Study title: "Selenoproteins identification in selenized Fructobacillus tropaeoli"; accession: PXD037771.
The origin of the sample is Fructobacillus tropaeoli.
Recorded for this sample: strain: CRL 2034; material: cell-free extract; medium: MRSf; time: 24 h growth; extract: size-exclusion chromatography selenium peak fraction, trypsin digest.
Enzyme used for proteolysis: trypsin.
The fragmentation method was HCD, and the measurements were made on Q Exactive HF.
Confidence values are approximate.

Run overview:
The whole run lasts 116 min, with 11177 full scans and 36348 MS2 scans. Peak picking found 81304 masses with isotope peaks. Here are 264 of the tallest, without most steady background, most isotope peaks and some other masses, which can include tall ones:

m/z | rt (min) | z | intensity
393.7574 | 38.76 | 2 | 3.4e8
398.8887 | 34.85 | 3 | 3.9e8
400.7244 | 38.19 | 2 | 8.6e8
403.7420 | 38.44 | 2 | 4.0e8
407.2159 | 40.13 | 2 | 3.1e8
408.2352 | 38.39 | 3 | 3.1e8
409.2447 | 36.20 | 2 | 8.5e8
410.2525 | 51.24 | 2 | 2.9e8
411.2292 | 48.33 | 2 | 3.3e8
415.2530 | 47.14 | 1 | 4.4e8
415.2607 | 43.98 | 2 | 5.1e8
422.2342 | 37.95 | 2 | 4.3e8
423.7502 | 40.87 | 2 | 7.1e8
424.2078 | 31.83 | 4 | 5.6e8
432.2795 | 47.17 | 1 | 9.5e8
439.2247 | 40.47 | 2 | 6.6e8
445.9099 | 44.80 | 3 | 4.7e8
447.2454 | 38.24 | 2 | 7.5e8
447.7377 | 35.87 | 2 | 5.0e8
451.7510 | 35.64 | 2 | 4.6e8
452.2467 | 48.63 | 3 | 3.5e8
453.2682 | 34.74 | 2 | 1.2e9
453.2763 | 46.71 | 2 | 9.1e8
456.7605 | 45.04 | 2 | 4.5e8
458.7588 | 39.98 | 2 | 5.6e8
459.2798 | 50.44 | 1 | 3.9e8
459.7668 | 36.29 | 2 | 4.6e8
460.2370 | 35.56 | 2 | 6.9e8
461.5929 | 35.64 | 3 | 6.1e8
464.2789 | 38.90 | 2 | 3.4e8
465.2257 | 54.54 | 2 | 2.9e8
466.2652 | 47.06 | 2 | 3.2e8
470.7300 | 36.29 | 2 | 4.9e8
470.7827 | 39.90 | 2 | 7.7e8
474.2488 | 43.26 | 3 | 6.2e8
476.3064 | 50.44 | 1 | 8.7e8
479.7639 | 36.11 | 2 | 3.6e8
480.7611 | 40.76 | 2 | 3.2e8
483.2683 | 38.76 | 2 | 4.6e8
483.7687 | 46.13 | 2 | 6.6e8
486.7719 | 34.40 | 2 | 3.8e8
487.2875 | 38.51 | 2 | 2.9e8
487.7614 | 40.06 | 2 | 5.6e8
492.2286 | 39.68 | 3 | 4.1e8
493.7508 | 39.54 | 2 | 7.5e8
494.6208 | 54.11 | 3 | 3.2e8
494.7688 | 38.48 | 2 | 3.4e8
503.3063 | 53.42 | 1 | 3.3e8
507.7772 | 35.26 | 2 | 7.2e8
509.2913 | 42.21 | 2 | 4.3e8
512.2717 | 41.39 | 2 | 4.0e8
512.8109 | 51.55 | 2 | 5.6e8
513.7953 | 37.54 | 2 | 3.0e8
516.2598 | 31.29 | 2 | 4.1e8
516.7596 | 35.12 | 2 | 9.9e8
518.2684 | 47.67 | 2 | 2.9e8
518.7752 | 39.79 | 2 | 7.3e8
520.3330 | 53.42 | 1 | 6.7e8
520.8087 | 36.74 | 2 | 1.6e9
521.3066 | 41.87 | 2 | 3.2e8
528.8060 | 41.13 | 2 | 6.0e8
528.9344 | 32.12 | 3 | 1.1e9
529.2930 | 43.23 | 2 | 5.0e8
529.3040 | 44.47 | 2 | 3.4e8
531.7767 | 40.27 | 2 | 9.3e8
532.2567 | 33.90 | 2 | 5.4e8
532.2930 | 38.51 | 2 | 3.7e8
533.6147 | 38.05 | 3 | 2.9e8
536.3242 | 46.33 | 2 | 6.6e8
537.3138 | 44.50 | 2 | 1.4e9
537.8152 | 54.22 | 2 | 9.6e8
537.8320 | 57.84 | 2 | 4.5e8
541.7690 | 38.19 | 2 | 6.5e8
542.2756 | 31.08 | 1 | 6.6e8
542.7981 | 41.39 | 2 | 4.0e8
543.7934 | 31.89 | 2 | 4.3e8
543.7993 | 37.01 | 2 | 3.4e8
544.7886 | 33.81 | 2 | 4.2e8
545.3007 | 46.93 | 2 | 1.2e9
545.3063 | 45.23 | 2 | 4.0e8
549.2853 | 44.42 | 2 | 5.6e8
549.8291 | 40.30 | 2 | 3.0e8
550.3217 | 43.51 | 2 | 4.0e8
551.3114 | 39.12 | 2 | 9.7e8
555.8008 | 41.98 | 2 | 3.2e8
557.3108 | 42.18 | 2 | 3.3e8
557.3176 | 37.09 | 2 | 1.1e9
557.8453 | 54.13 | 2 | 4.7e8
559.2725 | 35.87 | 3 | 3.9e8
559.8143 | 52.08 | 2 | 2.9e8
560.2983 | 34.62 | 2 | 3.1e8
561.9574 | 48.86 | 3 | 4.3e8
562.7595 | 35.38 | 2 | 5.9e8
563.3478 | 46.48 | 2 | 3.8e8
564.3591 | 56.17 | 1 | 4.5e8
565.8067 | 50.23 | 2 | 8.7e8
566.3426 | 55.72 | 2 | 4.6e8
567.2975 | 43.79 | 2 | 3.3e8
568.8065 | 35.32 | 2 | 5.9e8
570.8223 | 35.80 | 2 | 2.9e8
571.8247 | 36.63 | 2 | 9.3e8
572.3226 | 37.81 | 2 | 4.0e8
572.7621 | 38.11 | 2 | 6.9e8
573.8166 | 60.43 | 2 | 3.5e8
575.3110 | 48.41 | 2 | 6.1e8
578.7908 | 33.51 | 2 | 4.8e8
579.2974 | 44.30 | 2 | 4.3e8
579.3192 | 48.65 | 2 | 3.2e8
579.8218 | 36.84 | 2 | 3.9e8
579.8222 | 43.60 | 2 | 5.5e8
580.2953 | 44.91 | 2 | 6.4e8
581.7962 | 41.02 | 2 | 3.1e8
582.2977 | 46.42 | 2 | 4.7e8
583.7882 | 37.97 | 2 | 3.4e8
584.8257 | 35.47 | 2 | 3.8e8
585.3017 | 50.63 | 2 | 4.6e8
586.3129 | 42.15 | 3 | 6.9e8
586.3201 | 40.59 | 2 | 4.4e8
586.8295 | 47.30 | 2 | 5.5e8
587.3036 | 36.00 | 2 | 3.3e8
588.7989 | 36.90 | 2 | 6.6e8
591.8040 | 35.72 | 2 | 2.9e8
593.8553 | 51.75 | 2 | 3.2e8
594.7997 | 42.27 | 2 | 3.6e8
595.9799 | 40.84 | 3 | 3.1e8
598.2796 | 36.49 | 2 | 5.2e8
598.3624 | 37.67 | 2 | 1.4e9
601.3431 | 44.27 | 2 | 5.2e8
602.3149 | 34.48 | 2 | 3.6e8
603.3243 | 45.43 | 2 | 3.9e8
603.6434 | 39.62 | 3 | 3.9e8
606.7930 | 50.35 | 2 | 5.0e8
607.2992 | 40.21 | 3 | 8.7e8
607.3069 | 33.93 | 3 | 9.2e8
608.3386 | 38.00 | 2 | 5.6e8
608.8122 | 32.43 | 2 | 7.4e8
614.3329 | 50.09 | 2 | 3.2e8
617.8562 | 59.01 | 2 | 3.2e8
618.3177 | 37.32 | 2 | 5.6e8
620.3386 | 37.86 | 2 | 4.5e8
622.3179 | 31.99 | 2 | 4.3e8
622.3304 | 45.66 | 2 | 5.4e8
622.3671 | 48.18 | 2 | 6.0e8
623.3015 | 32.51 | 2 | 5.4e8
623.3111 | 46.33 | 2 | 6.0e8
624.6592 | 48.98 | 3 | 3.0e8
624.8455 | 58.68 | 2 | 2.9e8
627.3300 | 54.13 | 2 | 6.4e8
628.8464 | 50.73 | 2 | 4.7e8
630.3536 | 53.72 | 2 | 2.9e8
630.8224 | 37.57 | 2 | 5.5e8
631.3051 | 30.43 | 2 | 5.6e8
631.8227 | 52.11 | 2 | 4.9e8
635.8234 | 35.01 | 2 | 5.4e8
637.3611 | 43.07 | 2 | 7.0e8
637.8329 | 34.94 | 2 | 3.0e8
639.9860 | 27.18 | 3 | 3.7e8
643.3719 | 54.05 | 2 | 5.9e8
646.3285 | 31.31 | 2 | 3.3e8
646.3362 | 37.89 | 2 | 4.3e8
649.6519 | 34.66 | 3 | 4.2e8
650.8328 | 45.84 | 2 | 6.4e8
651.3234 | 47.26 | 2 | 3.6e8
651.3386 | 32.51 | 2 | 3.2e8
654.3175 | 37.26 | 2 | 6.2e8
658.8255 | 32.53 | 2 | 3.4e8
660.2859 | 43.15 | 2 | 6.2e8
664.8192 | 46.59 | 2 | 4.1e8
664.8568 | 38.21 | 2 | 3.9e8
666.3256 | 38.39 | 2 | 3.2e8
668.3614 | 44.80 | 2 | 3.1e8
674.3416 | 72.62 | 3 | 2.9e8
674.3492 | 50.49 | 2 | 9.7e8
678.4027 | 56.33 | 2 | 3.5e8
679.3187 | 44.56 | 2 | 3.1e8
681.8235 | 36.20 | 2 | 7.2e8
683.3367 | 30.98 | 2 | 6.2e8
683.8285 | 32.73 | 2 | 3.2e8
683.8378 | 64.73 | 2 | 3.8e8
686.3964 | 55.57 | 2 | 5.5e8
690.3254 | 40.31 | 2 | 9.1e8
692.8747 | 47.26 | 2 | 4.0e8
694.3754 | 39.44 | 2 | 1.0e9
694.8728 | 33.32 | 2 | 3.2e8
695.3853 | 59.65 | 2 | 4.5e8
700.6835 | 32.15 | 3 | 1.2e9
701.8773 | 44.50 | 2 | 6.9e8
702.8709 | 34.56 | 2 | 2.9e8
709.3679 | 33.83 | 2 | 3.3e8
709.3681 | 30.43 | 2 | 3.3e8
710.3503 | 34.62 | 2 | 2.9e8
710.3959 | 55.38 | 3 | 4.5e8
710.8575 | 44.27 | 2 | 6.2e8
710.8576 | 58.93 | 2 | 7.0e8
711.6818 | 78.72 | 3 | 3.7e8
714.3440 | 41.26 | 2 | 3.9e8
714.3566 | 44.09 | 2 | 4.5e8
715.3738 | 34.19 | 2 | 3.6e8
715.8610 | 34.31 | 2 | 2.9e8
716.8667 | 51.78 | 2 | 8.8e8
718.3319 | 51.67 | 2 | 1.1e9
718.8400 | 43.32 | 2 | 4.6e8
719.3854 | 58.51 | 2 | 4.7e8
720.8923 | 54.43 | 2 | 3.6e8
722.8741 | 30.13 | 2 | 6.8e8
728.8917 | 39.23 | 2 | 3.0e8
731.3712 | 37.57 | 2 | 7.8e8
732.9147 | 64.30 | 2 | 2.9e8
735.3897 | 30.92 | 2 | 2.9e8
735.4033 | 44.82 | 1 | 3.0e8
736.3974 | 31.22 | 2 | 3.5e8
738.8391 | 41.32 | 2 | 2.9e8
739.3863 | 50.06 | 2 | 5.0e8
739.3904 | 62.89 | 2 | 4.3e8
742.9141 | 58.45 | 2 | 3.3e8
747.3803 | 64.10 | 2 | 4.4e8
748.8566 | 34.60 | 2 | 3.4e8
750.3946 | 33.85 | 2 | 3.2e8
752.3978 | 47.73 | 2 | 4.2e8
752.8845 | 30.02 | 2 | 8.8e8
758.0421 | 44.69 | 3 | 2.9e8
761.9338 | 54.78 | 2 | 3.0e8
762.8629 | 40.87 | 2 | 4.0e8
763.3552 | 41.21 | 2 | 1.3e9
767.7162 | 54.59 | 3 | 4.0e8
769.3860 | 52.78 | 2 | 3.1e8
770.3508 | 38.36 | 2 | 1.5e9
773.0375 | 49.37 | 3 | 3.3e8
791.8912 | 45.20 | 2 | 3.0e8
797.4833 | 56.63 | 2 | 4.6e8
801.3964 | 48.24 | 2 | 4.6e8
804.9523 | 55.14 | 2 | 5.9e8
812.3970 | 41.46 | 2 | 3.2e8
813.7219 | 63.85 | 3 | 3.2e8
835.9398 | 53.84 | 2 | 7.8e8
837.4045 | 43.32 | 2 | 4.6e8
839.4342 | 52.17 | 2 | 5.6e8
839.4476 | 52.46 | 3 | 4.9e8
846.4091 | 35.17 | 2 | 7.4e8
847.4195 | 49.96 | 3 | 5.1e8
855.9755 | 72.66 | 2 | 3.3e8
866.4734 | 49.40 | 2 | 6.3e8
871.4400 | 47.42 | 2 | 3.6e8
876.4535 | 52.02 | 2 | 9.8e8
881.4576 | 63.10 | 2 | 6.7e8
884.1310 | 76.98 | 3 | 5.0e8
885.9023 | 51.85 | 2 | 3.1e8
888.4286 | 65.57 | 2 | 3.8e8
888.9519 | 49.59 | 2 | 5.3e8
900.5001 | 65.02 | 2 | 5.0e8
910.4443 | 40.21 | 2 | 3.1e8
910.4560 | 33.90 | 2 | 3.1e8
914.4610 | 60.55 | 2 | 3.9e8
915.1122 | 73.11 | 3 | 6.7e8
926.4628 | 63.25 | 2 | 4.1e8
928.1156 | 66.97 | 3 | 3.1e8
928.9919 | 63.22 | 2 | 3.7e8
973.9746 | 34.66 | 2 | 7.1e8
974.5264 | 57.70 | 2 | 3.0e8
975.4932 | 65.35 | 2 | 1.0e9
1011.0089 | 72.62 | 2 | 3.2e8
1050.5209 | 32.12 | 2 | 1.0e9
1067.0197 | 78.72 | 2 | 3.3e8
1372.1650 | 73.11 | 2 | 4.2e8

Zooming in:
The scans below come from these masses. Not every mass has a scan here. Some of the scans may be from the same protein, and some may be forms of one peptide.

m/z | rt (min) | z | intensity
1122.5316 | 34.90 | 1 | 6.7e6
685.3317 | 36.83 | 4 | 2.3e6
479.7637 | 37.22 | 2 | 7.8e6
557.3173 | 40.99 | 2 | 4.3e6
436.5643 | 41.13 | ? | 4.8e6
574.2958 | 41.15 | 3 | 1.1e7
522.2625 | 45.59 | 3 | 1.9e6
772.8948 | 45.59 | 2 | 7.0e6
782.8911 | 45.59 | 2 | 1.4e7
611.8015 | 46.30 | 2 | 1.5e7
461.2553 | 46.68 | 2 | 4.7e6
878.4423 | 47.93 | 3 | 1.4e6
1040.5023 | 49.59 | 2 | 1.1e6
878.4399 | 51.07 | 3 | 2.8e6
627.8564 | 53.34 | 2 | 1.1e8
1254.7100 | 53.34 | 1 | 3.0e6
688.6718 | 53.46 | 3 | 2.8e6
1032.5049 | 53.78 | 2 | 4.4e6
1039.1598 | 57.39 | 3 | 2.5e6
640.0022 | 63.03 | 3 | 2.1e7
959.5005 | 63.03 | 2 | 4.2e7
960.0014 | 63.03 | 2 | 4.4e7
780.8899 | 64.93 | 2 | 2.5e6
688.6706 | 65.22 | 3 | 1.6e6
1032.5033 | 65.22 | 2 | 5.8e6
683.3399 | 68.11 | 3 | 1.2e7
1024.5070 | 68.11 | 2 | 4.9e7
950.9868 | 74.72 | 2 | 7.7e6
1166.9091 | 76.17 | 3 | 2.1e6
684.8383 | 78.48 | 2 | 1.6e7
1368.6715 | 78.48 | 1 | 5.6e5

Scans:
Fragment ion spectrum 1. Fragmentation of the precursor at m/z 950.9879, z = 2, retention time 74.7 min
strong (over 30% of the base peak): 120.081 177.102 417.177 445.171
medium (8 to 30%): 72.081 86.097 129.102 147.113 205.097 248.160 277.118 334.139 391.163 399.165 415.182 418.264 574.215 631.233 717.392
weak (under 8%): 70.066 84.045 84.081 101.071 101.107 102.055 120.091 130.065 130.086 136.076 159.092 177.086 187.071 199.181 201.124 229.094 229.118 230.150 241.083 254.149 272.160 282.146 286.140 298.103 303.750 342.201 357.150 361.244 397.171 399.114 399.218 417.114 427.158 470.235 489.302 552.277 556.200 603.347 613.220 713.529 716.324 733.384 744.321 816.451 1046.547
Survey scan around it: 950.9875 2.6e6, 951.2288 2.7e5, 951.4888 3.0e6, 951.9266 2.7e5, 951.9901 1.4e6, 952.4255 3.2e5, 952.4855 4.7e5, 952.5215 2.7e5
Identified fragments:
* 147.113 = y1 +K
* 248.160 = y2 +T
* 361.244 = y3 +I
* 418.264 = y4 +G
* 489.302 = y5 +A
* 603.347 = y6 +N
* 717.392 = y7 +N
* 816.451 = y8 +V
* 241.083 = b2 +[-17.0265]-QE
* 298.103 = b3 +G
* 445.171 = b4 +F
* 574.215 = b5 +E
* 631.233 = b6 +G
* 744.321 = b7 +I
* 129.102 = y1-H2O
* 130.086 = y1-NH3
* 230.150 = y2-H2O
* 427.158 = b4-H2O
* 556.200 = b5-H2O
* 613.220 = b6-H2O
* 84.045 = a1
* 417.177 = a4
* 716.324 = a7
* 177.102 = int GF-CO
* 187.071 = int EG
* 201.124 = int ID-CO
* 205.097 = int GF
* 229.094 = int NN
* 229.118 = int ID
* 254.149 = int GIT-H2O
* 272.160 = int GIT
* 277.118 = int FE
* 286.140 = int GID
* 334.139 = int EGF
* 342.201 = int IDI
* 357.150 = int NNAG
* 391.163 = int GFEG
* 415.182 = int EGID
* 72.081 = imm V
* 84.081 = imm K-NH3
* 86.097 = imm L/I
* 101.071 = imm Q
* 101.107 = imm K
* 102.055 = imm E
* 120.081 = imm F
Peptide call: [-17.0265]-QEGFEGIDILVNNAGITK [confident]

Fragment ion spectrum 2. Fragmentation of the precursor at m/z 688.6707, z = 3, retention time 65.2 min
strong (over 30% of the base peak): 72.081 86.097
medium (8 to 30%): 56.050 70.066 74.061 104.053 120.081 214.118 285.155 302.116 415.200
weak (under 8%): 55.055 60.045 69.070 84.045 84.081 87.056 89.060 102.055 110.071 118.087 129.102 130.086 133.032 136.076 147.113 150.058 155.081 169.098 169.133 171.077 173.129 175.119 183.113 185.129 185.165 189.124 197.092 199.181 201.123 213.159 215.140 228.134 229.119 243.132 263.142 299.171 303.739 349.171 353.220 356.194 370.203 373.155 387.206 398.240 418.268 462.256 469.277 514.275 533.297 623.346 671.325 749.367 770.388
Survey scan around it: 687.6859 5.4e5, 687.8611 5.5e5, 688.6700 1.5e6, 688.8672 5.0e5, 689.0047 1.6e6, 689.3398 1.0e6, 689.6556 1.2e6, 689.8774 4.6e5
Identified fragments:
* 147.113 = y1 +K
* 74.061 = y1²⁺
* 349.171 = y3 +SD
* 462.256 = y4 +L
* 533.297 = y5 +A
* 749.367 = y7 +TD
* 214.118 = b2 +VN
* 285.155 = b3 +A
* 398.240 = b4 +I
* 469.277 = b5 +A
* 623.346 = b7 +PG
* 770.388 = b8 +M[+15.9949]
* 129.102 = y1-H2O
* 130.086 = y1-NH3
* 197.092 = b2-NH3
* 155.081 = int PG
* 169.098 = int AP
* 173.129 = int LS-CO
* 183.113 = int LS-H2O
* 185.129 = int AI
* 185.165 = int IV-CO
* 201.123 = int LS
* 213.159 = int IV
* 299.171 = int NAI
* 302.116 = int PGM[+15.9949]
* 353.220 = int AIAP
* 373.155 = int APGM[+15.9949]
* 415.200 = int PGM[+15.9949]I
* 60.045 = imm S
* 70.066 = imm P
* 72.081 = imm V
* 84.081 = imm K-NH3
* 86.097 = imm L/I
* 87.056 = imm N
* 104.053 = imm M
Peptide call: VNAIAPGM[+15.9949]IVSDMTDALSDK [fairly confident]; or VNAIAPGMIVSDM[+15.9949]TDALSDK [doubtful]
Positional isomers that this scan does not fully resolve.

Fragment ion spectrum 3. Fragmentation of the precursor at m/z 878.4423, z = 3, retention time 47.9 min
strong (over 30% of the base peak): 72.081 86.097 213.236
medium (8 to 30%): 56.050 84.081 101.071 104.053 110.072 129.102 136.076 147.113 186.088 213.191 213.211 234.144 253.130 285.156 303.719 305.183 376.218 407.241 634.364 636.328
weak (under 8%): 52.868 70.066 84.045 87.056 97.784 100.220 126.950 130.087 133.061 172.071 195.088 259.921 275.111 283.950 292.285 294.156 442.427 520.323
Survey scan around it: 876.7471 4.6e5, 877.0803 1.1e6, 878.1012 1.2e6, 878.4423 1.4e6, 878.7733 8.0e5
Identified fragments:
* 147.113 = y1 +K
* 234.144 = y2 +S
* 305.183 = y3 +A
* 376.218 = y4 +A
* 195.088 = b2 +HG
* 294.156 = b3 +V
* 407.241 = b4 +I
* 520.323 = b5 +L
* 634.364 = b6 +N
* 129.102 = y1-H2O
* 130.087 = y1-NH3
* 172.071 = int GN
* 186.088 = int GQ
* 285.156 = int VGQ
* 72.081 = imm V
* 84.045 = imm Q-NH3
* 84.081 = imm K-NH3
* 86.097 = imm L/I
* 87.056 = imm N
* 101.071 = imm Q
* 104.053 = imm M
* 110.072 = imm H
* 136.076 = imm Y
Peptide call: HGVILNMASVVGQM[+15.9949]GNVGQANYAASK picked at isotope +1 [tentative]; or HGVILNM[+15.9949]ASVVGQMGNVGQANYAASK picked at isotope +1 [doubtful]
Positional isomers that this scan does not fully resolve.

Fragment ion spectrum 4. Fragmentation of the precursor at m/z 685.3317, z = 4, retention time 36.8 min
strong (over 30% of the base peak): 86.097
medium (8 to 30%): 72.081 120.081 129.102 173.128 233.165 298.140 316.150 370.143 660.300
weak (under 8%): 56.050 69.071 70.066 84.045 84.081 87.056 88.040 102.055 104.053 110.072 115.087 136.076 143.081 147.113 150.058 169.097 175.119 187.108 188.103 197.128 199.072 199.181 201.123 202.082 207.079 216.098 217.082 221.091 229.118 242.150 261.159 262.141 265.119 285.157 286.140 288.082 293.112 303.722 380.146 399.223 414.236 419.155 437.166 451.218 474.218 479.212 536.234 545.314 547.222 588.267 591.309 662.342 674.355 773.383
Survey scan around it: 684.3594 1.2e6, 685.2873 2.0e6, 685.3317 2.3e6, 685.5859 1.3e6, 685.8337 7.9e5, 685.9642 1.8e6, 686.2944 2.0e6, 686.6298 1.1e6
Identified fragments: -
Peptide call: no confident match

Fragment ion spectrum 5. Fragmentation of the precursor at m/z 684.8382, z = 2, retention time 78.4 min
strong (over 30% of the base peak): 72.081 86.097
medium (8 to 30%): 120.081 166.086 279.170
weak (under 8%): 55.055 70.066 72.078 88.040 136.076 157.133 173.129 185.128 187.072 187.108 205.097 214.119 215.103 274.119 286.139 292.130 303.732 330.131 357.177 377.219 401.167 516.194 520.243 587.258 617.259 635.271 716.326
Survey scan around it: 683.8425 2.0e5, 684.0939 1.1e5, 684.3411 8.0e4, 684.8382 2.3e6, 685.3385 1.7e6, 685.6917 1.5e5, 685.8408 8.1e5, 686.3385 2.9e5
Identified fragments:
* 166.086 = y1 +F
* 279.170 = y2 +L
* 205.097 = b2 +FG
* 292.130 = b3 +S
* 520.243 = b5 +ID
* 635.271 = b6 +D
* 274.119 = b3-H2O
* 617.259 = b6-H2O
* 716.326 = b7-H2O
* 157.133 = int AL-CO
* 185.128 = int AL
* 187.072 = int AD
* 187.108 = int DV-CO
* 215.103 = int DV
* 286.139 = int DVA
* 330.131 = int DDV
* 357.177 = int ADVA
* 401.167 = int DDVA
* 72.081 = imm V
* 86.097 = imm L/I
* 88.040 = imm D
* 120.081 = imm F
Peptide call: FGSIDDVADVALF [confident]

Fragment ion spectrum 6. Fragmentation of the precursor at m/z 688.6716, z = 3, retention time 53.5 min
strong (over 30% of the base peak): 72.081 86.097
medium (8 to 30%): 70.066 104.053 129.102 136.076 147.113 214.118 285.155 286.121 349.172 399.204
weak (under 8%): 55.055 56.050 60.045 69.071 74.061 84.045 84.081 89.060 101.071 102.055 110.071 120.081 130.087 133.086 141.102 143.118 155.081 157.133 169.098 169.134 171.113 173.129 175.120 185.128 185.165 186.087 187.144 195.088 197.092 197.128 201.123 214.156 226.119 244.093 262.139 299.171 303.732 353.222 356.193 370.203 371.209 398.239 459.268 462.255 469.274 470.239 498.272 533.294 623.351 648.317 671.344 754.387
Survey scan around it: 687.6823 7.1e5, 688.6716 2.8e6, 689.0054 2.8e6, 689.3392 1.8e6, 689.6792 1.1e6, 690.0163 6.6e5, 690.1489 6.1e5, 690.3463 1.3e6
Same precursor as scan 2, but 12 min earlier. A modification may sit on another residue here, which would move the fragments between the two sites. Recurring here: scan 2's b4, b5, b7, y1, y1²⁺, y3, y4 and y5.
Identified fragments:
* 147.113 = y1 +K
* 74.061 = y1²⁺
* 262.139 = y2 +D
* 349.172 = y3 +S
* 462.255 = y4 +L
* 533.294 = y5 +A
* 648.317 = y6 +D
* 214.118 = b2 +VN
* 285.155 = b3 +A
* 398.239 = b4 +I
* 469.274 = b5 +A
* 623.351 = b7 +PG
* 754.387 = b8 +M
* 129.102 = y1-H2O
* 130.087 = y1-NH3
* 197.092 = b2-NH3
* 141.102 = int AP-CO
* 155.081 = int PG
* 157.133 = int AI-CO
* 169.098 = int AP
* 173.129 = int LS-CO
* 185.128 = int AI
* 186.087 = int NA
* 201.123 = int LS
* 226.119 = int APG
* 286.121 = int PGM
* 299.171 = int NAI
* 399.204 = int PGMI
* 498.272 = int PGMIV
* 60.045 = imm S
* 70.066 = imm P
* 72.081 = imm V
* 84.081 = imm K-NH3
* 86.097 = imm L/I
* 104.053 = imm M
Peptide call: VNAIAPGMIVSDM[+15.9949]TDALSDK [fairly confident]; or VNAIAPGM[+15.9949]IVSDMTDALSDK [doubtful]
Positional isomers that this scan does not fully resolve.

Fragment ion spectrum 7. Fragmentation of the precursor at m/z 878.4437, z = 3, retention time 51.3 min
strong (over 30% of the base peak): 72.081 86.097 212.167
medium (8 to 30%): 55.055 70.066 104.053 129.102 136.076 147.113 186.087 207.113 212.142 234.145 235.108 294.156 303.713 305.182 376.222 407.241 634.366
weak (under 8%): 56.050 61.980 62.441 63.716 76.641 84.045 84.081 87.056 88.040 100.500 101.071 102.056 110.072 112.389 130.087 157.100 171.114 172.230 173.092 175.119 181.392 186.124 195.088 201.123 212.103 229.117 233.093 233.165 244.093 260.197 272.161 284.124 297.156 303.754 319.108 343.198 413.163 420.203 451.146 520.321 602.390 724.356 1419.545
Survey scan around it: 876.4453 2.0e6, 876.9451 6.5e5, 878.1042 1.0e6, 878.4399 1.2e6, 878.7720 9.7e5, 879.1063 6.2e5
Identified fragments:
* 147.113 = y1 +K
* 234.145 = y2 +S
* 305.182 = y3 +A
* 376.222 = y4 +A
* 724.356 = y7 +ANY
* 195.088 = b2 +HG
* 294.156 = b3 +V
* 407.241 = b4 +I
* 520.321 = b5 +L
* 634.366 = b6 +N
* 129.102 = y1-H2O
* 130.087 = y1-NH3
* 186.087 = int GQ
* 207.113 = int YA-CO
* 235.108 = int YA
* 319.108 = int M[+15.9949]GN
* 343.198 = int SVVG
* 72.081 = imm V
* 84.045 = imm Q-NH3
* 84.081 = imm K-NH3
* 86.097 = imm L/I
* 87.056 = imm N
* 101.071 = imm Q
* 104.053 = imm M
* 110.072 = imm H
* 136.076 = imm Y
Peptide call: HGVILNMASVVGQM[+15.9949]GNVGQANYAASK picked at isotope +1 [tentative]; or HGVILNM[+15.9949]ASVVGQMGNVGQANYAASK picked at isotope +1 [doubtful]
Positional isomers that this scan does not fully resolve.

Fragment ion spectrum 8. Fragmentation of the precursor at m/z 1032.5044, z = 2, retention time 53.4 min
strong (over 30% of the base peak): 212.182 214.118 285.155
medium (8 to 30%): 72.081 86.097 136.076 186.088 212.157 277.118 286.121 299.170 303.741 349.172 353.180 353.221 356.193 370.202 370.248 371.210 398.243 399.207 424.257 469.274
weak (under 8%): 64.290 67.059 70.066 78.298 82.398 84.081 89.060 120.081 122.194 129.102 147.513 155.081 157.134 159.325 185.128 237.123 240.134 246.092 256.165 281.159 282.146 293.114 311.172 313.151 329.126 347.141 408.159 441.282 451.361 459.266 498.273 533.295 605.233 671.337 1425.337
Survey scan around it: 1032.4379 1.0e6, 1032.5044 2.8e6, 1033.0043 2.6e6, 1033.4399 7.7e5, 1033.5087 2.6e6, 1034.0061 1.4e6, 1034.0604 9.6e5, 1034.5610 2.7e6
Same neutral mass as scan 6, in a different charge state and at about the same time. A modification may sit on another residue here, which would move the fragments between the two sites. The peaks in common include scan 6's b2, b3, b4, b5, y3 and y5.
Identified fragments:
* 349.172 = y3 +SDK
* 533.295 = y5 +AL
* 214.118 = b2 +VN
* 285.155 = b3 +A
* 398.243 = b4 +I
* 469.274 = b5 +A
* 129.102 = y1-H2O
* 441.282 = a5
* 256.165 = int AIA
* 299.170 = int NAI
* 353.221 = int AIAP
* 70.066 = imm P
* 72.081 = imm V
* 84.081 = imm K-NH3
* 86.097 = imm L/I
Peptide call: VNAIAPGM[+15.9949]IVSDMTDALSDK [tentative]; or VNAIAPGMIVSDM[+15.9949]TDALSDK [doubtful]
Positional isomers that this scan does not fully resolve.

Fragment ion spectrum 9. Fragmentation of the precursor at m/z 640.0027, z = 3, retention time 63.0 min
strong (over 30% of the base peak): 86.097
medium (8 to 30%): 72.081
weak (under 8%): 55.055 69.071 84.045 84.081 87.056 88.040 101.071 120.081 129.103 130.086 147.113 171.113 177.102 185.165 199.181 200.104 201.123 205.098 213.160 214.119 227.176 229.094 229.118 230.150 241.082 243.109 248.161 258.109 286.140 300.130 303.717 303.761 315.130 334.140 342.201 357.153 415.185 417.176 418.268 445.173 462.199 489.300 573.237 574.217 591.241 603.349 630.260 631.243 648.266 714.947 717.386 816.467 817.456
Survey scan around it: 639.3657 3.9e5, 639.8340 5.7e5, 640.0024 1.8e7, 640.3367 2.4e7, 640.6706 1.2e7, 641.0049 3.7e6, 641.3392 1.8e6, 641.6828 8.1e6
Compared with scan 1, the neutral mass is about 17.03 Da heavier. Recurring here: scan 1's y1, y2, y4, y5, y6, y7 and y8. Moved by the same mass: that scan's b2 to 258.109, b3 to 315.130, b4 to 462.199, b5 to 591.241, b6 to 648.266.
Identified fragments:
* 147.113 = y1 +K
* 248.161 = y2 +T
* 418.268 = y4 +GI
* 489.300 = y5 +A
* 603.349 = y6 +N
* 717.386 = y7 +N
* 816.467 = y8 +V
* 258.109 = b2 +QE
* 315.130 = b3 +G
* 462.199 = b4 +F
* 591.241 = b5 +E
* 648.266 = b6 +G
* 129.103 = y1-H2O
* 130.086 = y1-NH3
* 230.150 = y2-H2O
* 201.123 = y4-NH3²⁺
* 241.082 = b2-NH3
* 445.173 = b4-NH3
* 573.237 = b5-H2O
* 574.217 = b5-NH3
* 630.260 = b6-H2O
* 631.243 = b6-NH3
* 101.071 = a1
* 171.113 = int GI
* 177.102 = int GF-CO
* 185.165 = int LV-CO
* 199.181 = int IL-CO
* 205.098 = int GF
* 213.160 = int LV
* 214.119 = int VN
* 227.176 = int IL
* 229.094 = int NN
* 229.118 = int ID
* 243.109 = int NAG
* 286.140 = int GID
* 300.130 = int NNA
* 334.140 = int EGF
* 342.201 = int IDI
* 357.153 = int NNAG
* 415.185 = int EGID
* 72.081 = imm V
* 84.045 = imm E-H2O
* 84.081 = imm K-NH3
* 86.097 = imm L/I
* 87.056 = imm N
* 88.040 = imm D
* 120.081 = imm F
Peptide call: QEGFEGIDILVNNAGITK [confident]

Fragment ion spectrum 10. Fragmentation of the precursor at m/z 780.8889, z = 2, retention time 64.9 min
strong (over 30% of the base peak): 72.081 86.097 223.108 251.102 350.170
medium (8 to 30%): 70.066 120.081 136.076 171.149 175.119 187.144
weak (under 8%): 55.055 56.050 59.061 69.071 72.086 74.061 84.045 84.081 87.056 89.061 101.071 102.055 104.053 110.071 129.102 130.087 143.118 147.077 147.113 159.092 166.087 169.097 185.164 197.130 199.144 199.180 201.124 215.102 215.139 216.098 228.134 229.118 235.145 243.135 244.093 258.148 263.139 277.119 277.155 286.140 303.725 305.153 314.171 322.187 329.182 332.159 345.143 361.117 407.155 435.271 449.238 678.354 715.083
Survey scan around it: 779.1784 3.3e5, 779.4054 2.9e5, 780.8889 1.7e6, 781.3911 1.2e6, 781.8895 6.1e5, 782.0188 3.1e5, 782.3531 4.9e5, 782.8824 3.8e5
Identified fragments:
* 175.119 = y1 +R
* 322.187 = y2 +F
* 435.271 = y3 +I
* 678.354 = y5 +NE
* 251.102 = b2 +SY
* 350.170 = b3 +V
* 449.238 = b4 +V
* 332.159 = b3-H2O
* 223.108 = a2
* 171.149 = int VV-CO
* 199.144 = int VV
* 215.102 = int VD
* 215.139 = int EI-CO
* 216.098 = int TN
* 235.145 = int YV-CO
* 243.135 = int EI
* 244.093 = int NE
* 263.139 = int YV
* 286.140 = int VDA
* 314.171 = int VVD
* 345.143 = int TNE
* 72.081 = imm V
* 74.061 = imm T
* 84.045 = imm E-H2O
* 86.097 = imm L/I
* 87.056 = imm N
* 102.055 = imm E
* 120.081 = imm F
* 136.076 = imm Y
Peptide call: SYVVDAFTNEIFR [confident]

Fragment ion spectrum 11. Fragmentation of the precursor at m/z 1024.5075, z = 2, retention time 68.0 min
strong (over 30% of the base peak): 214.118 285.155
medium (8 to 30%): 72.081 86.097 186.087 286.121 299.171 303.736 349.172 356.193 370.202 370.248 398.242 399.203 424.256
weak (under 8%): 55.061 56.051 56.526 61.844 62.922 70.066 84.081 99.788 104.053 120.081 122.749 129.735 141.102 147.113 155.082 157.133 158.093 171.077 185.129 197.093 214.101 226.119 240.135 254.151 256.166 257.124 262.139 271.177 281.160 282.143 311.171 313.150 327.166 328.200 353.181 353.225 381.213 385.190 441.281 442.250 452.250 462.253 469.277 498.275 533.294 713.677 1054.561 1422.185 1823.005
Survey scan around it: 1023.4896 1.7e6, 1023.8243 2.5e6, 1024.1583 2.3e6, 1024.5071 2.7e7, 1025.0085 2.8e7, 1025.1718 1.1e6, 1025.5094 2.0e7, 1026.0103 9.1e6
Compared with scan 2, the neutral mass is about 15.99 Da lighter. Recurring here: scan 2's b2, b3, b4, b5, y1, y3, y4 and y5.
Identified fragments:
* 147.113 = y1 +K
* 262.139 = y2 +D
* 349.172 = y3 +S
* 462.253 = y4 +L
* 533.294 = y5 +A
* 214.118 = b2 +VN
* 285.155 = b3 +A
* 398.242 = b4 +I
* 469.277 = b5 +A
* 197.093 = b2-NH3
* 381.213 = b4-NH3
* 452.250 = b5-NH3
* 370.248 = a4
* 441.281 = a5
* 155.082 = int PG
* 157.133 = int AI-CO
* 158.093 = int NA-CO
* 185.129 = int AI
* 186.087 = int NA
* 226.119 = int APG
* 256.166 = int AIA
* 286.121 = int PGM
* 299.171 = int NAI
* 399.203 = int PGMI
* 498.275 = int PGMIV
* 70.066 = imm P
* 72.081 = imm V
* 84.081 = imm K-NH3
* 86.097 = imm L/I
* 104.053 = imm M
Peptide call: VNAIAPGMIVSDMTDALSDK [fairly confident]

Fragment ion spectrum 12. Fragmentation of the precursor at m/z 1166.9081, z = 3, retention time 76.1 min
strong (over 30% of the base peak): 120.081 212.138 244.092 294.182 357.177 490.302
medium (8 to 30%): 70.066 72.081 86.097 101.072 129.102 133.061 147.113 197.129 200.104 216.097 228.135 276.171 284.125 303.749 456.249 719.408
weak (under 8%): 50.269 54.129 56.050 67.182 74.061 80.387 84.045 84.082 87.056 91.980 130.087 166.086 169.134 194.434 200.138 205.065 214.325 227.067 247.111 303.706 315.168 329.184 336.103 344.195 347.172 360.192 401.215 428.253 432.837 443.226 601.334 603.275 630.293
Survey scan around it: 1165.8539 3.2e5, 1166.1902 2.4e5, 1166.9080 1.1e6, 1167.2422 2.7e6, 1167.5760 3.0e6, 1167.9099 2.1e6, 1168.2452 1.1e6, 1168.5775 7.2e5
Identified fragments:
* 147.113 = y1 +K
* 74.061 = y1²⁺
* 294.182 = y2 +F
* 197.129 = y3²⁺ +V
* 490.302 = y4 +P
* 719.408 = y6 +TQ
* 244.092 = b2 +DQ
* 357.177 = b3 +L
* 456.249 = b4 +V
* 603.275 = b5 +M[+15.9949]
* 129.102 = y1-H2O
* 130.087 = y1-NH3
* 276.171 = y2-H2O
* 601.334 = y5-NH3
* 227.067 = b2-NH3
* 216.097 = a2
* 329.184 = a3
* 428.253 = a4
* 200.104 = int AQ
* 200.138 = int QV-CO
* 205.065 = int M[+15.9949]G
* 228.135 = int QV
* 247.111 = int VM[+15.9949]
* 284.125 = int PAD
* 315.168 = int VNT
* 336.103 = int M[+15.9949]GM
* 344.195 = int PVF
* 347.172 = int FAQ
* 360.192 = int LVM[+15.9949]
* 443.226 = int NTNL
* 70.066 = imm P
* 72.081 = imm V
* 84.045 = imm Q-NH3
* 84.082 = imm K-NH3
* 86.097 = imm L/I
* 87.056 = imm N
* 101.072 = imm Q
* 120.081 = imm F
Peptide call: DQLVM[+15.9949]GMSPADFAQVVNTNLNGTFNVTQPVFK [leaning]; or DQLVMGM[+15.9949]SPADFAQVVNTNLNGTFNVTQPVFK [doubtful]
Positional isomers that this scan does not fully resolve.

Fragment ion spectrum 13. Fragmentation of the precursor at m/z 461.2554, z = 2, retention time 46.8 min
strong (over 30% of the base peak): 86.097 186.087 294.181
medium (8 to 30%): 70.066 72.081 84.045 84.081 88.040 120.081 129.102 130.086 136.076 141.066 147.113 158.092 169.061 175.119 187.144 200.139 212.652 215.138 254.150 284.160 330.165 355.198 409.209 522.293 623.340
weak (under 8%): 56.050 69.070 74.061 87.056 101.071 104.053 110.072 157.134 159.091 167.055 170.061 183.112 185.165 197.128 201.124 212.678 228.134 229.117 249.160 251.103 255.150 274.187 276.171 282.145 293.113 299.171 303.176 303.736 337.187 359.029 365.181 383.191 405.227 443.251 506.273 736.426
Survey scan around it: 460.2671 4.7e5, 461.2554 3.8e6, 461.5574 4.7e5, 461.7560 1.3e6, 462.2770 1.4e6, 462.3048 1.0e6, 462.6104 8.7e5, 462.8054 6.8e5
Identified fragments:
* 147.113 = y1 +K
* 294.181 = y2 +F
* 409.209 = y3 +D
* 522.293 = y4 +L
* 623.340 = y5 +T
* 736.426 = y6 +L
* 186.087 = b2 +AN
* 299.171 = b3 +L
* 129.102 = y1-H2O
* 130.086 = y1-NH3
* 276.171 = y2-H2O
* 169.061 = b2-NH3
* 282.145 = b3-NH3
* 383.191 = b4-NH3
* 158.092 = a2
* 187.144 = int LT-CO
* 197.128 = int LT-H2O
* 200.139 = int NL-CO
* 201.124 = int LD-CO
* 215.138 = int LT
* 228.134 = int NL
* 229.117 = int LD
* 330.165 = int TLD
* 443.251 = int LTLD
* 74.061 = imm T
* 84.081 = imm K-NH3
* 86.097 = imm L/I
* 87.056 = imm N
* 88.040 = imm D
* 120.081 = imm F
Peptide call: ANLTLDFK [confident]

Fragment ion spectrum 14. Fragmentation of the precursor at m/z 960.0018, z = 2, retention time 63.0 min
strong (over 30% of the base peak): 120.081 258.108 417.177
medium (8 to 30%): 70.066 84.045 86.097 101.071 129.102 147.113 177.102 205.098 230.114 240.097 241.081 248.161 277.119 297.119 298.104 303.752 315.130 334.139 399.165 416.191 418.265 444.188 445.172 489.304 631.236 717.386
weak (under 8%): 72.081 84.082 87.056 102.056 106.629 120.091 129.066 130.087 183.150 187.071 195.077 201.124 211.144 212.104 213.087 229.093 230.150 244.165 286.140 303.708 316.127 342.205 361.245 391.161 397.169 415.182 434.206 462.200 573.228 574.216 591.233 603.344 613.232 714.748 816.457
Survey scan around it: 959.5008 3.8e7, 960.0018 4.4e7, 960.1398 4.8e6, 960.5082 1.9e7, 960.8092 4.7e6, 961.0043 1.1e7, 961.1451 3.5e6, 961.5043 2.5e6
Identified fragments:
* 147.113 = y1 +K
* 248.161 = y2 +T
* 361.245 = y3 +I
* 418.265 = y4 +G
* 489.304 = y5 +A
* 603.344 = y6 +N
* 717.386 = y7 +N
* 816.457 = y8 +V
* 258.108 = b2 +QE
* 315.130 = b3 +G
* 462.200 = b4 +F
* 129.102 = y1-H2O
* 130.087 = y1-NH3
* 230.150 = y2-H2O
* 240.097 = b2-H2O
* 241.081 = b2-NH3
* 297.119 = b3-H2O
* 298.104 = b3-NH3
* 444.188 = b4-H2O
* 445.172 = b4-NH3
* 573.228 = b5-H2O
* 574.216 = b5-NH3
* 631.236 = b6-NH3
* 101.071 = a1
* 230.114 = a2
* 434.206 = a4
* 129.066 = int AG
* 177.102 = int GF-CO
* 187.071 = int EG
* 205.098 = int GF
* 229.093 = int NN
* 277.119 = int FE
* 286.140 = int GID
* 316.127 = int EGF-H2O
* 334.139 = int EGF
* 342.205 = int IDI
* 391.161 = int GFEG
* 415.182 = int EGID
* 72.081 = imm V
* 84.045 = imm E-H2O
* 84.082 = imm K-NH3
* 86.097 = imm L/I
* 87.056 = imm N
* 102.056 = imm E
* 120.081 = imm F
Peptide call: QEGFEGIDILVNNAGITK picked at isotope +1 [confident]

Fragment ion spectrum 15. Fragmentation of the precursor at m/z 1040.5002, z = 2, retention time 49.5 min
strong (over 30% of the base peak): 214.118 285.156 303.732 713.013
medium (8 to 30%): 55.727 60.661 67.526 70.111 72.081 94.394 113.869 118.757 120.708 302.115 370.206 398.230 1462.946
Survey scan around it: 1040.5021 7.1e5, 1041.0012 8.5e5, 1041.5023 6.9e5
Identified fragments:
* 214.118 = b2 +VN
* 285.156 = b3 +A
* 302.115 = int PGM[+15.9949]
* 370.206 = int NAIA
* 72.081 = imm V
Peptide call: VNAIAPGM[+15.9949]IVSDM[+15.9949]TDALSDK [tentative]

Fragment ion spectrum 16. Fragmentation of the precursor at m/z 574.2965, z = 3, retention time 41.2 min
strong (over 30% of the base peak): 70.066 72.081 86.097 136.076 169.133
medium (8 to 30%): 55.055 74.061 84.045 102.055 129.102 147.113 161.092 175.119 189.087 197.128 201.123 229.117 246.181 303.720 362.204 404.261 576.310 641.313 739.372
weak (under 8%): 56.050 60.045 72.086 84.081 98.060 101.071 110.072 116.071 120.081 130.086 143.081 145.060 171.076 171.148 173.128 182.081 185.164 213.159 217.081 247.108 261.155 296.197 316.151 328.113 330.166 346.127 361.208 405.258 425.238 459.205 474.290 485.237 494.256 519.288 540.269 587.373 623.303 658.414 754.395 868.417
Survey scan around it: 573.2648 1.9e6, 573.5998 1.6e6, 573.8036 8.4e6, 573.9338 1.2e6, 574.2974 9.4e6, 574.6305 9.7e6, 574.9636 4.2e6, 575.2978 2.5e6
Identified fragments:
* 175.119 = y1 +R
* 404.261 = y3 +TK
* 519.288 = y4 +D
* 576.310 = y5 +G
* 739.372 = y6 +Y
* 868.417 = y7 +E
* 197.128 = b2 +PV
* 296.197 = b3 +V
* 425.238 = b4 +E
* 641.313 = b6 +SE
* 754.395 = b7 +L
* 494.256 = b5-H2O
* 623.303 = b6-H2O
* 169.133 = a2
* 185.164 = int LV-CO
* 189.087 = int ES-CO
* 201.123 = int VE-CO
* 213.159 = int LV
* 217.081 = int ES
* 229.117 = int VE
* 316.151 = int VES
* 328.113 = int ESE-H2O
* 330.166 = int SEL
* 346.127 = int ESE
* 459.205 = int ESEL
* 60.045 = imm S
* 70.066 = imm P
* 72.081 = imm V
* 74.061 = imm T
* 84.045 = imm E-H2O
* 84.081 = imm K-NH3
* 86.097 = imm L/I
* 102.055 = imm E
* 136.076 = imm Y
Peptide call: PVVESELVEYGDTKR [confident]

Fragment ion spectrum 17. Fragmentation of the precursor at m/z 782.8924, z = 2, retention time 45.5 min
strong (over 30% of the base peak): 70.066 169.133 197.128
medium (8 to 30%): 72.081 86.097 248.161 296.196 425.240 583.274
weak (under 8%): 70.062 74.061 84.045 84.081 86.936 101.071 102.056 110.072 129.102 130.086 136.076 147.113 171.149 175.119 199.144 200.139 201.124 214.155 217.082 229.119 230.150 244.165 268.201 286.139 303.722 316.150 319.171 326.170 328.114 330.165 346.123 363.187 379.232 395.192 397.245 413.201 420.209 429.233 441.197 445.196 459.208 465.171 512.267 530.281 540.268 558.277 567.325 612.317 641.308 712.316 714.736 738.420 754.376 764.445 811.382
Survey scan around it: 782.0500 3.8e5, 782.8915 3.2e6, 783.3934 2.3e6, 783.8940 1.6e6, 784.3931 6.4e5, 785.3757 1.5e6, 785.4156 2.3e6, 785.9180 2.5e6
Compared with scan 16, this peptide measures about 156.10 Da lighter. The peaks in common include scan 16's b2, b3, b4 and b6. Moved by the same mass: that scan's y3 to 248.161 (y2 here), y4 to 363.187 (y3 here), y5 to 420.209 (y4 here), y6 to 583.274 (y5 here), y7 to 712.316 (y6 here).
Identified fragments:
* 147.113 = y1 +K
* 248.161 = y2 +T
* 363.187 = y3 +D
* 420.209 = y4 +G
* 583.274 = y5 +Y
* 712.316 = y6 +E
* 811.382 = y7 +V
* 197.128 = b2 +PV
* 296.196 = b3 +V
* 425.240 = b4 +E
* 512.267 = b5 +S
* 641.308 = b6 +E
* 129.102 = y1-H2O
* 130.086 = y1-NH3
* 230.150 = y2-H2O
* 169.133 = a2
* 268.201 = a3
* 397.245 = a4
* 171.149 = int VV-CO
* 199.144 = int VV
* 201.124 = int VE-CO
* 217.082 = int ES
* 229.119 = int VE
* 316.150 = int VES
* 328.114 = int ESE-H2O
* 330.165 = int SEL
* 346.123 = int ESE
* 429.233 = int SELV
* 459.208 = int ESEL
* 70.066 = imm P
* 72.081 = imm V
* 74.061 = imm T
* 84.045 = imm E-H2O
* 84.081 = imm K-NH3
* 86.097 = imm L/I
* 102.056 = imm E
* 136.076 = imm Y
Peptide call: PVVESELVEYGDTK [confident]

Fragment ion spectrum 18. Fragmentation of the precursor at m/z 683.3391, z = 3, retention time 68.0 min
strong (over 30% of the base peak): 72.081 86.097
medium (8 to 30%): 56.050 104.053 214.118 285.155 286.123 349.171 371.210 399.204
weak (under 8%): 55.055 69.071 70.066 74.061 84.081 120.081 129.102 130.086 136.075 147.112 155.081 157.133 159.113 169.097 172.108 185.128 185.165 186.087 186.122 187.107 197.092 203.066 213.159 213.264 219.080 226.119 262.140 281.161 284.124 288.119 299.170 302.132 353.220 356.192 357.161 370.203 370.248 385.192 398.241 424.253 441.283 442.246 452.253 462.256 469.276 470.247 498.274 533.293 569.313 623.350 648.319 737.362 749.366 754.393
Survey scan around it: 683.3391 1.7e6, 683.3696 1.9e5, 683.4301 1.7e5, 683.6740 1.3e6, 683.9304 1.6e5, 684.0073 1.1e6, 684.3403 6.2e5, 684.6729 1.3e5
The same neutral mass as scan 11, at another charge and at about the same time. Recurring here: scan 11's b3, b4, b5, y1, y2, y3, y4 and y5.
Identified fragments:
* 147.112 = y1 +K
* 74.061 = y1²⁺
* 262.140 = y2 +D
* 349.171 = y3 +S
* 462.256 = y4 +L
* 533.293 = y5 +A
* 648.319 = y6 +D
* 749.366 = y7 +T
* 214.118 = b2 +VN
* 285.155 = b3 +A
* 398.241 = b4 +I
* 469.276 = b5 +A
* 623.350 = b7 +PG
* 754.393 = b8 +M
* 129.102 = y1-H2O
* 130.086 = y1-NH3
* 197.092 = b2-NH3
* 452.253 = b5-NH3
* 737.362 = b8-NH3
* 186.122 = a2
* 441.283 = a5
* 155.081 = int PG
* 157.133 = int AI-CO
* 159.113 = int VS-CO
* 169.097 = int AP
* 185.128 = int AI
* 185.165 = int IV-CO
* 186.087 = int NA
* 187.107 = int VS
* 203.066 = int SD
* 213.159 = int IV
* 226.119 = int APG
* 284.124 = int VSD-H2O
* 286.123 = int PGM
* 288.119 = int TDA
* 299.170 = int NAI
* 302.132 = int VSD
* 353.220 = int AIAP
* 357.161 = int APGM
* 399.204 = int PGMI
* 498.274 = int PGMIV
* 70.066 = imm P
* 72.081 = imm V
* 84.081 = imm K-NH3
* 86.097 = imm L/I
* 104.053 = imm M
Peptide call: VNAIAPGMIVSDMTDALSDK [confident]

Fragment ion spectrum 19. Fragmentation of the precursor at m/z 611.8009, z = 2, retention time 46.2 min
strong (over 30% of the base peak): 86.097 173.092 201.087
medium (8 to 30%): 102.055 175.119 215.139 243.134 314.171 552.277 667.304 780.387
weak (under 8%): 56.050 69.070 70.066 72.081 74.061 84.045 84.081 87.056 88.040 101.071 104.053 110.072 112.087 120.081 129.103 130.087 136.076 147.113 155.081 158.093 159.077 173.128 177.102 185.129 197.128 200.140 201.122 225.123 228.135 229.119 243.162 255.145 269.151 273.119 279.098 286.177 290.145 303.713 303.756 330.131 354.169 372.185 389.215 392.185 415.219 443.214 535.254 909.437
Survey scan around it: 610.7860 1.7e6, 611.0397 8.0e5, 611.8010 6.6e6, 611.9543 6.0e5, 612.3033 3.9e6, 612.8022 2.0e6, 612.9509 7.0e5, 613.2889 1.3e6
Identified fragments:
* 175.119 = y1 +R
* 290.145 = y2 +D
* 389.215 = y3 +V
* 552.277 = y4 +Y
* 667.304 = y5 +D
* 780.387 = y6 +L
* 909.437 = y7 +E
* 201.087 = b2 +AE
* 314.171 = b3 +I
* 443.214 = b4 +E
* 158.093 = y1-NH3
* 273.119 = y2-NH3
* 372.185 = y3-NH3
* 535.254 = y4-NH3
* 173.092 = a2
* 286.177 = a3
* 415.219 = a4
* 201.122 = int LD-CO
* 215.139 = int EI-CO
* 225.123 = int EI-H2O
* 229.119 = int LD
* 243.134 = int EI
* 279.098 = int DY
* 72.081 = imm V
* 84.045 = imm E-H2O
* 86.097 = imm L/I
* 88.040 = imm D
* 102.055 = imm E
* 112.087 = imm R-NH3
* 136.076 = imm Y
Peptide call: AEIELDYVDR [confident]

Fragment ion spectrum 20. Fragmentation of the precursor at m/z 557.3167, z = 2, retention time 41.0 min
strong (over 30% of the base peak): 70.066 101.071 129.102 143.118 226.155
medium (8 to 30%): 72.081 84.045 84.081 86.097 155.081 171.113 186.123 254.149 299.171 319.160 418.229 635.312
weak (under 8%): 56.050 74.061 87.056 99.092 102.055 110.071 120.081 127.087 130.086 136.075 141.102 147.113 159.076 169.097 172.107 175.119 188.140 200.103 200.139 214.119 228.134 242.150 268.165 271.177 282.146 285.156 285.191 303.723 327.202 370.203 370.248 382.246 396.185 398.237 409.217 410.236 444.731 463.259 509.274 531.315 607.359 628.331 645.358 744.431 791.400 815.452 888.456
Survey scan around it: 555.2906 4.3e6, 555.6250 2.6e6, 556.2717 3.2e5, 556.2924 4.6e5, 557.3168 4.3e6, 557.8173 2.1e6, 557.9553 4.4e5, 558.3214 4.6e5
Identified fragments: -
Peptide call: unassigned

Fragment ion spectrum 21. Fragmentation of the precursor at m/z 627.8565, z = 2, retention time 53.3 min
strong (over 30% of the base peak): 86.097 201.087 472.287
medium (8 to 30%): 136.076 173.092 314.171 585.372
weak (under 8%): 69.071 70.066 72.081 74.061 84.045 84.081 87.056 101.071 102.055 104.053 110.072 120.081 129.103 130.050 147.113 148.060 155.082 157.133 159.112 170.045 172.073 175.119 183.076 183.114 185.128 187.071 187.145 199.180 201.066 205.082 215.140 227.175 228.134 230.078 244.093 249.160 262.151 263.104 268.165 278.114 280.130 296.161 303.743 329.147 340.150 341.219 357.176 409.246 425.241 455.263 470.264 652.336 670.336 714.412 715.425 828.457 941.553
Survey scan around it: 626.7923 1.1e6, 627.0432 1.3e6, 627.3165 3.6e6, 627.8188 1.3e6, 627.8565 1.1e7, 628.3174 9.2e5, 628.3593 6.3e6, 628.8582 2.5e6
Identified fragments:
* 175.119 = y1 +R
* 262.151 = y2 +S
* 472.287 = y4 +PL
* 585.372 = y5 +I
* 714.412 = y6 +E
* 828.457 = y7 +N
* 201.087 = b2 +EA
* 314.171 = b3 +I
* 670.336 = b6 +LNE
* 455.263 = y4-NH3
* 183.076 = b2-H2O
* 296.161 = b3-H2O
* 409.246 = b4-H2O
* 102.055 = a1
* 173.092 = a2
* 157.133 = int AI-CO
* 185.128 = int AI
* 199.180 = int IL-CO
* 227.175 = int IL
* 228.134 = int LN
* 244.093 = int NE
* 341.219 = int ILN
* 357.176 = int LNE
* 470.264 = int ILNE
* 70.066 = imm P
* 84.045 = imm E-H2O
* 86.097 = imm L/I
* 87.056 = imm N
Peptide call: EAILNEIPLSR [confident]

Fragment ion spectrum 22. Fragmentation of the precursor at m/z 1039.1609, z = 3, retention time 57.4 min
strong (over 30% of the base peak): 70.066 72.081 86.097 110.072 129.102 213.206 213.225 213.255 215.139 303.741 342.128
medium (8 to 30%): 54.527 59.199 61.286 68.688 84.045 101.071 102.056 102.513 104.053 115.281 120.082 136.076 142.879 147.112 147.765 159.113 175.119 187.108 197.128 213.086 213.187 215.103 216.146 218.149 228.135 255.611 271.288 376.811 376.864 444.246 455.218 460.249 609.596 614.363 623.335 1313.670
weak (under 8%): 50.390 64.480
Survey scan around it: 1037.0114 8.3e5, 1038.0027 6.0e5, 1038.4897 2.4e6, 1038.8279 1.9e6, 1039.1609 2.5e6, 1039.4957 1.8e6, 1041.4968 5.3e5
Identified fragments: -
Peptide call: unassigned

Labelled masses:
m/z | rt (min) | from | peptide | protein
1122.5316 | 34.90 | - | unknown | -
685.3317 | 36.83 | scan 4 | unknown | -
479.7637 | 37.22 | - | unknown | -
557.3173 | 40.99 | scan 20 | unknown | -
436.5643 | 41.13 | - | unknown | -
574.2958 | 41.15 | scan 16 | PVVESELVEYGDTKR | Teichoic acid (WcaJ (A0ABN9YN45)
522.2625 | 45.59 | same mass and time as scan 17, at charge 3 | PVVESELVEYGDTK | Teichoic acid (WcaJ (A0ABN9YN45)
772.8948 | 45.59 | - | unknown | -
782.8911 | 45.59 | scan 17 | PVVESELVEYGDTK | Teichoic acid (WcaJ (A0ABN9YN45)
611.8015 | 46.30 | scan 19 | AEIELDYVDR | Teichoic acid (WcaJ (A0ABN9YN45)
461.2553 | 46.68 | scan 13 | ANLTLDFK | Teichoic acid (WcaJ (A0ABN9YN45)
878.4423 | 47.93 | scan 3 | HGVILNMASVVGQM[+15.9949]GNVGQANYAASK picked at isotope +1 (site uncertain) | 3-oxoacyl-ACP reductase (A0A3F3H9A4)
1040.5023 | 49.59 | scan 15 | VNAIAPGM[+15.9949]IVSDM[+15.9949]TDALSDK (uncertain) | 3-oxoacyl-ACP reductase (A0A3F3H9A4), if the peptide is right
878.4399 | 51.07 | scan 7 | HGVILNMASVVGQM[+15.9949]GNVGQANYAASK picked at isotope +1 (only a guess) | 3-oxoacyl-ACP reductase (A0A3F3H9A4), if the peptide is right
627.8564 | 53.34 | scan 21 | EAILNEIPLSR | 3-oxoacyl-ACP reductase (A0A3F3H9A4)
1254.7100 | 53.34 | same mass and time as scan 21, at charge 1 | EAILNEIPLSR | 3-oxoacyl-ACP reductase (A0A3F3H9A4)
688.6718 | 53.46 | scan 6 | VNAIAPGMIVSDM[+15.9949]TDALSDK (site uncertain) | 3-oxoacyl-ACP reductase (A0A3F3H9A4)
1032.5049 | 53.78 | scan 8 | VNAIAPGM[+15.9949]IVSDMTDALSDK (site uncertain) | 3-oxoacyl-ACP reductase (A0A3F3H9A4)
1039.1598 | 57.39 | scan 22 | unknown | -
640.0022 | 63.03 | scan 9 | QEGFEGIDILVNNAGITK | 3-oxoacyl-ACP reductase (A0A3F3H9A4)
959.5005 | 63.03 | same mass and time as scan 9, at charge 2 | QEGFEGIDILVNNAGITK | 3-oxoacyl-ACP reductase (A0A3F3H9A4)
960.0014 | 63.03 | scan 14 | QEGFEGIDILVNNAGITK picked at isotope +1 | 3-oxoacyl-ACP reductase (A0A3F3H9A4)
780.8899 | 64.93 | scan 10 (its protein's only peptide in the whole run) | SYVVDAFTNEIFR | PhzF superfamily (YHI9) (A0ABM9MPI1) (rests on one peptide)
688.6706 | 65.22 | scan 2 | VNAIAPGM[+15.9949]IVSDMTDALSDK (site uncertain) | 3-oxoacyl-ACP reductase (A0A3F3H9A4)
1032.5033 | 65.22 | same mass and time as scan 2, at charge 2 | VNAIAPGM[+15.9949]IVSDMTDALSDK (site uncertain) | 3-oxoacyl-ACP reductase (A0A3F3H9A4)
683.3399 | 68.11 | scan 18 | VNAIAPGMIVSDMTDALSDK | 3-oxoacyl-ACP reductase (A0A3F3H9A4)
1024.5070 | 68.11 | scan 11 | VNAIAPGMIVSDMTDALSDK | 3-oxoacyl-ACP reductase (A0A3F3H9A4)
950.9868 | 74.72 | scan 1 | [-17.0265]-QEGFEGIDILVNNAGITK | 3-oxoacyl-ACP reductase (A0A3F3H9A4)
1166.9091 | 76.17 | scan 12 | DQLVM[+15.9949]GMSPADFAQVVNTNLNGTFNVTQPVFK (site uncertain) | 3-oxoacyl-ACP reductase (A0A3F3H9A4)
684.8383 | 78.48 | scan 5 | FGSIDDVADVALF | 3-oxoacyl-ACP reductase (A0A3F3H9A4)
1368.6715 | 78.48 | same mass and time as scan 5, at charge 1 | FGSIDDVADVALF | 3-oxoacyl-ACP reductase (A0A3F3H9A4)

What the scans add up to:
- Scans 1, 2, 3, 5, 6, 8, 9, 11, 12, 14, 18 and 21: 6 peptides of 3-oxoacyl-ACP reductase (FTRO_0041190, A0A3F3H9A4). These scans cover residues 75-124, 131-156, 177-196 and 199-222 of its 242 residues. Scans 7 and 15 may belong here too.
- Scans 13, 16, 17 and 19: 4 peptides of Teichoic acid (WcaJ (R53137_KAKDMLNK_00471, A0ABN9YN45). These scans cover residues 134-148 and 177-194 of its 210 residues.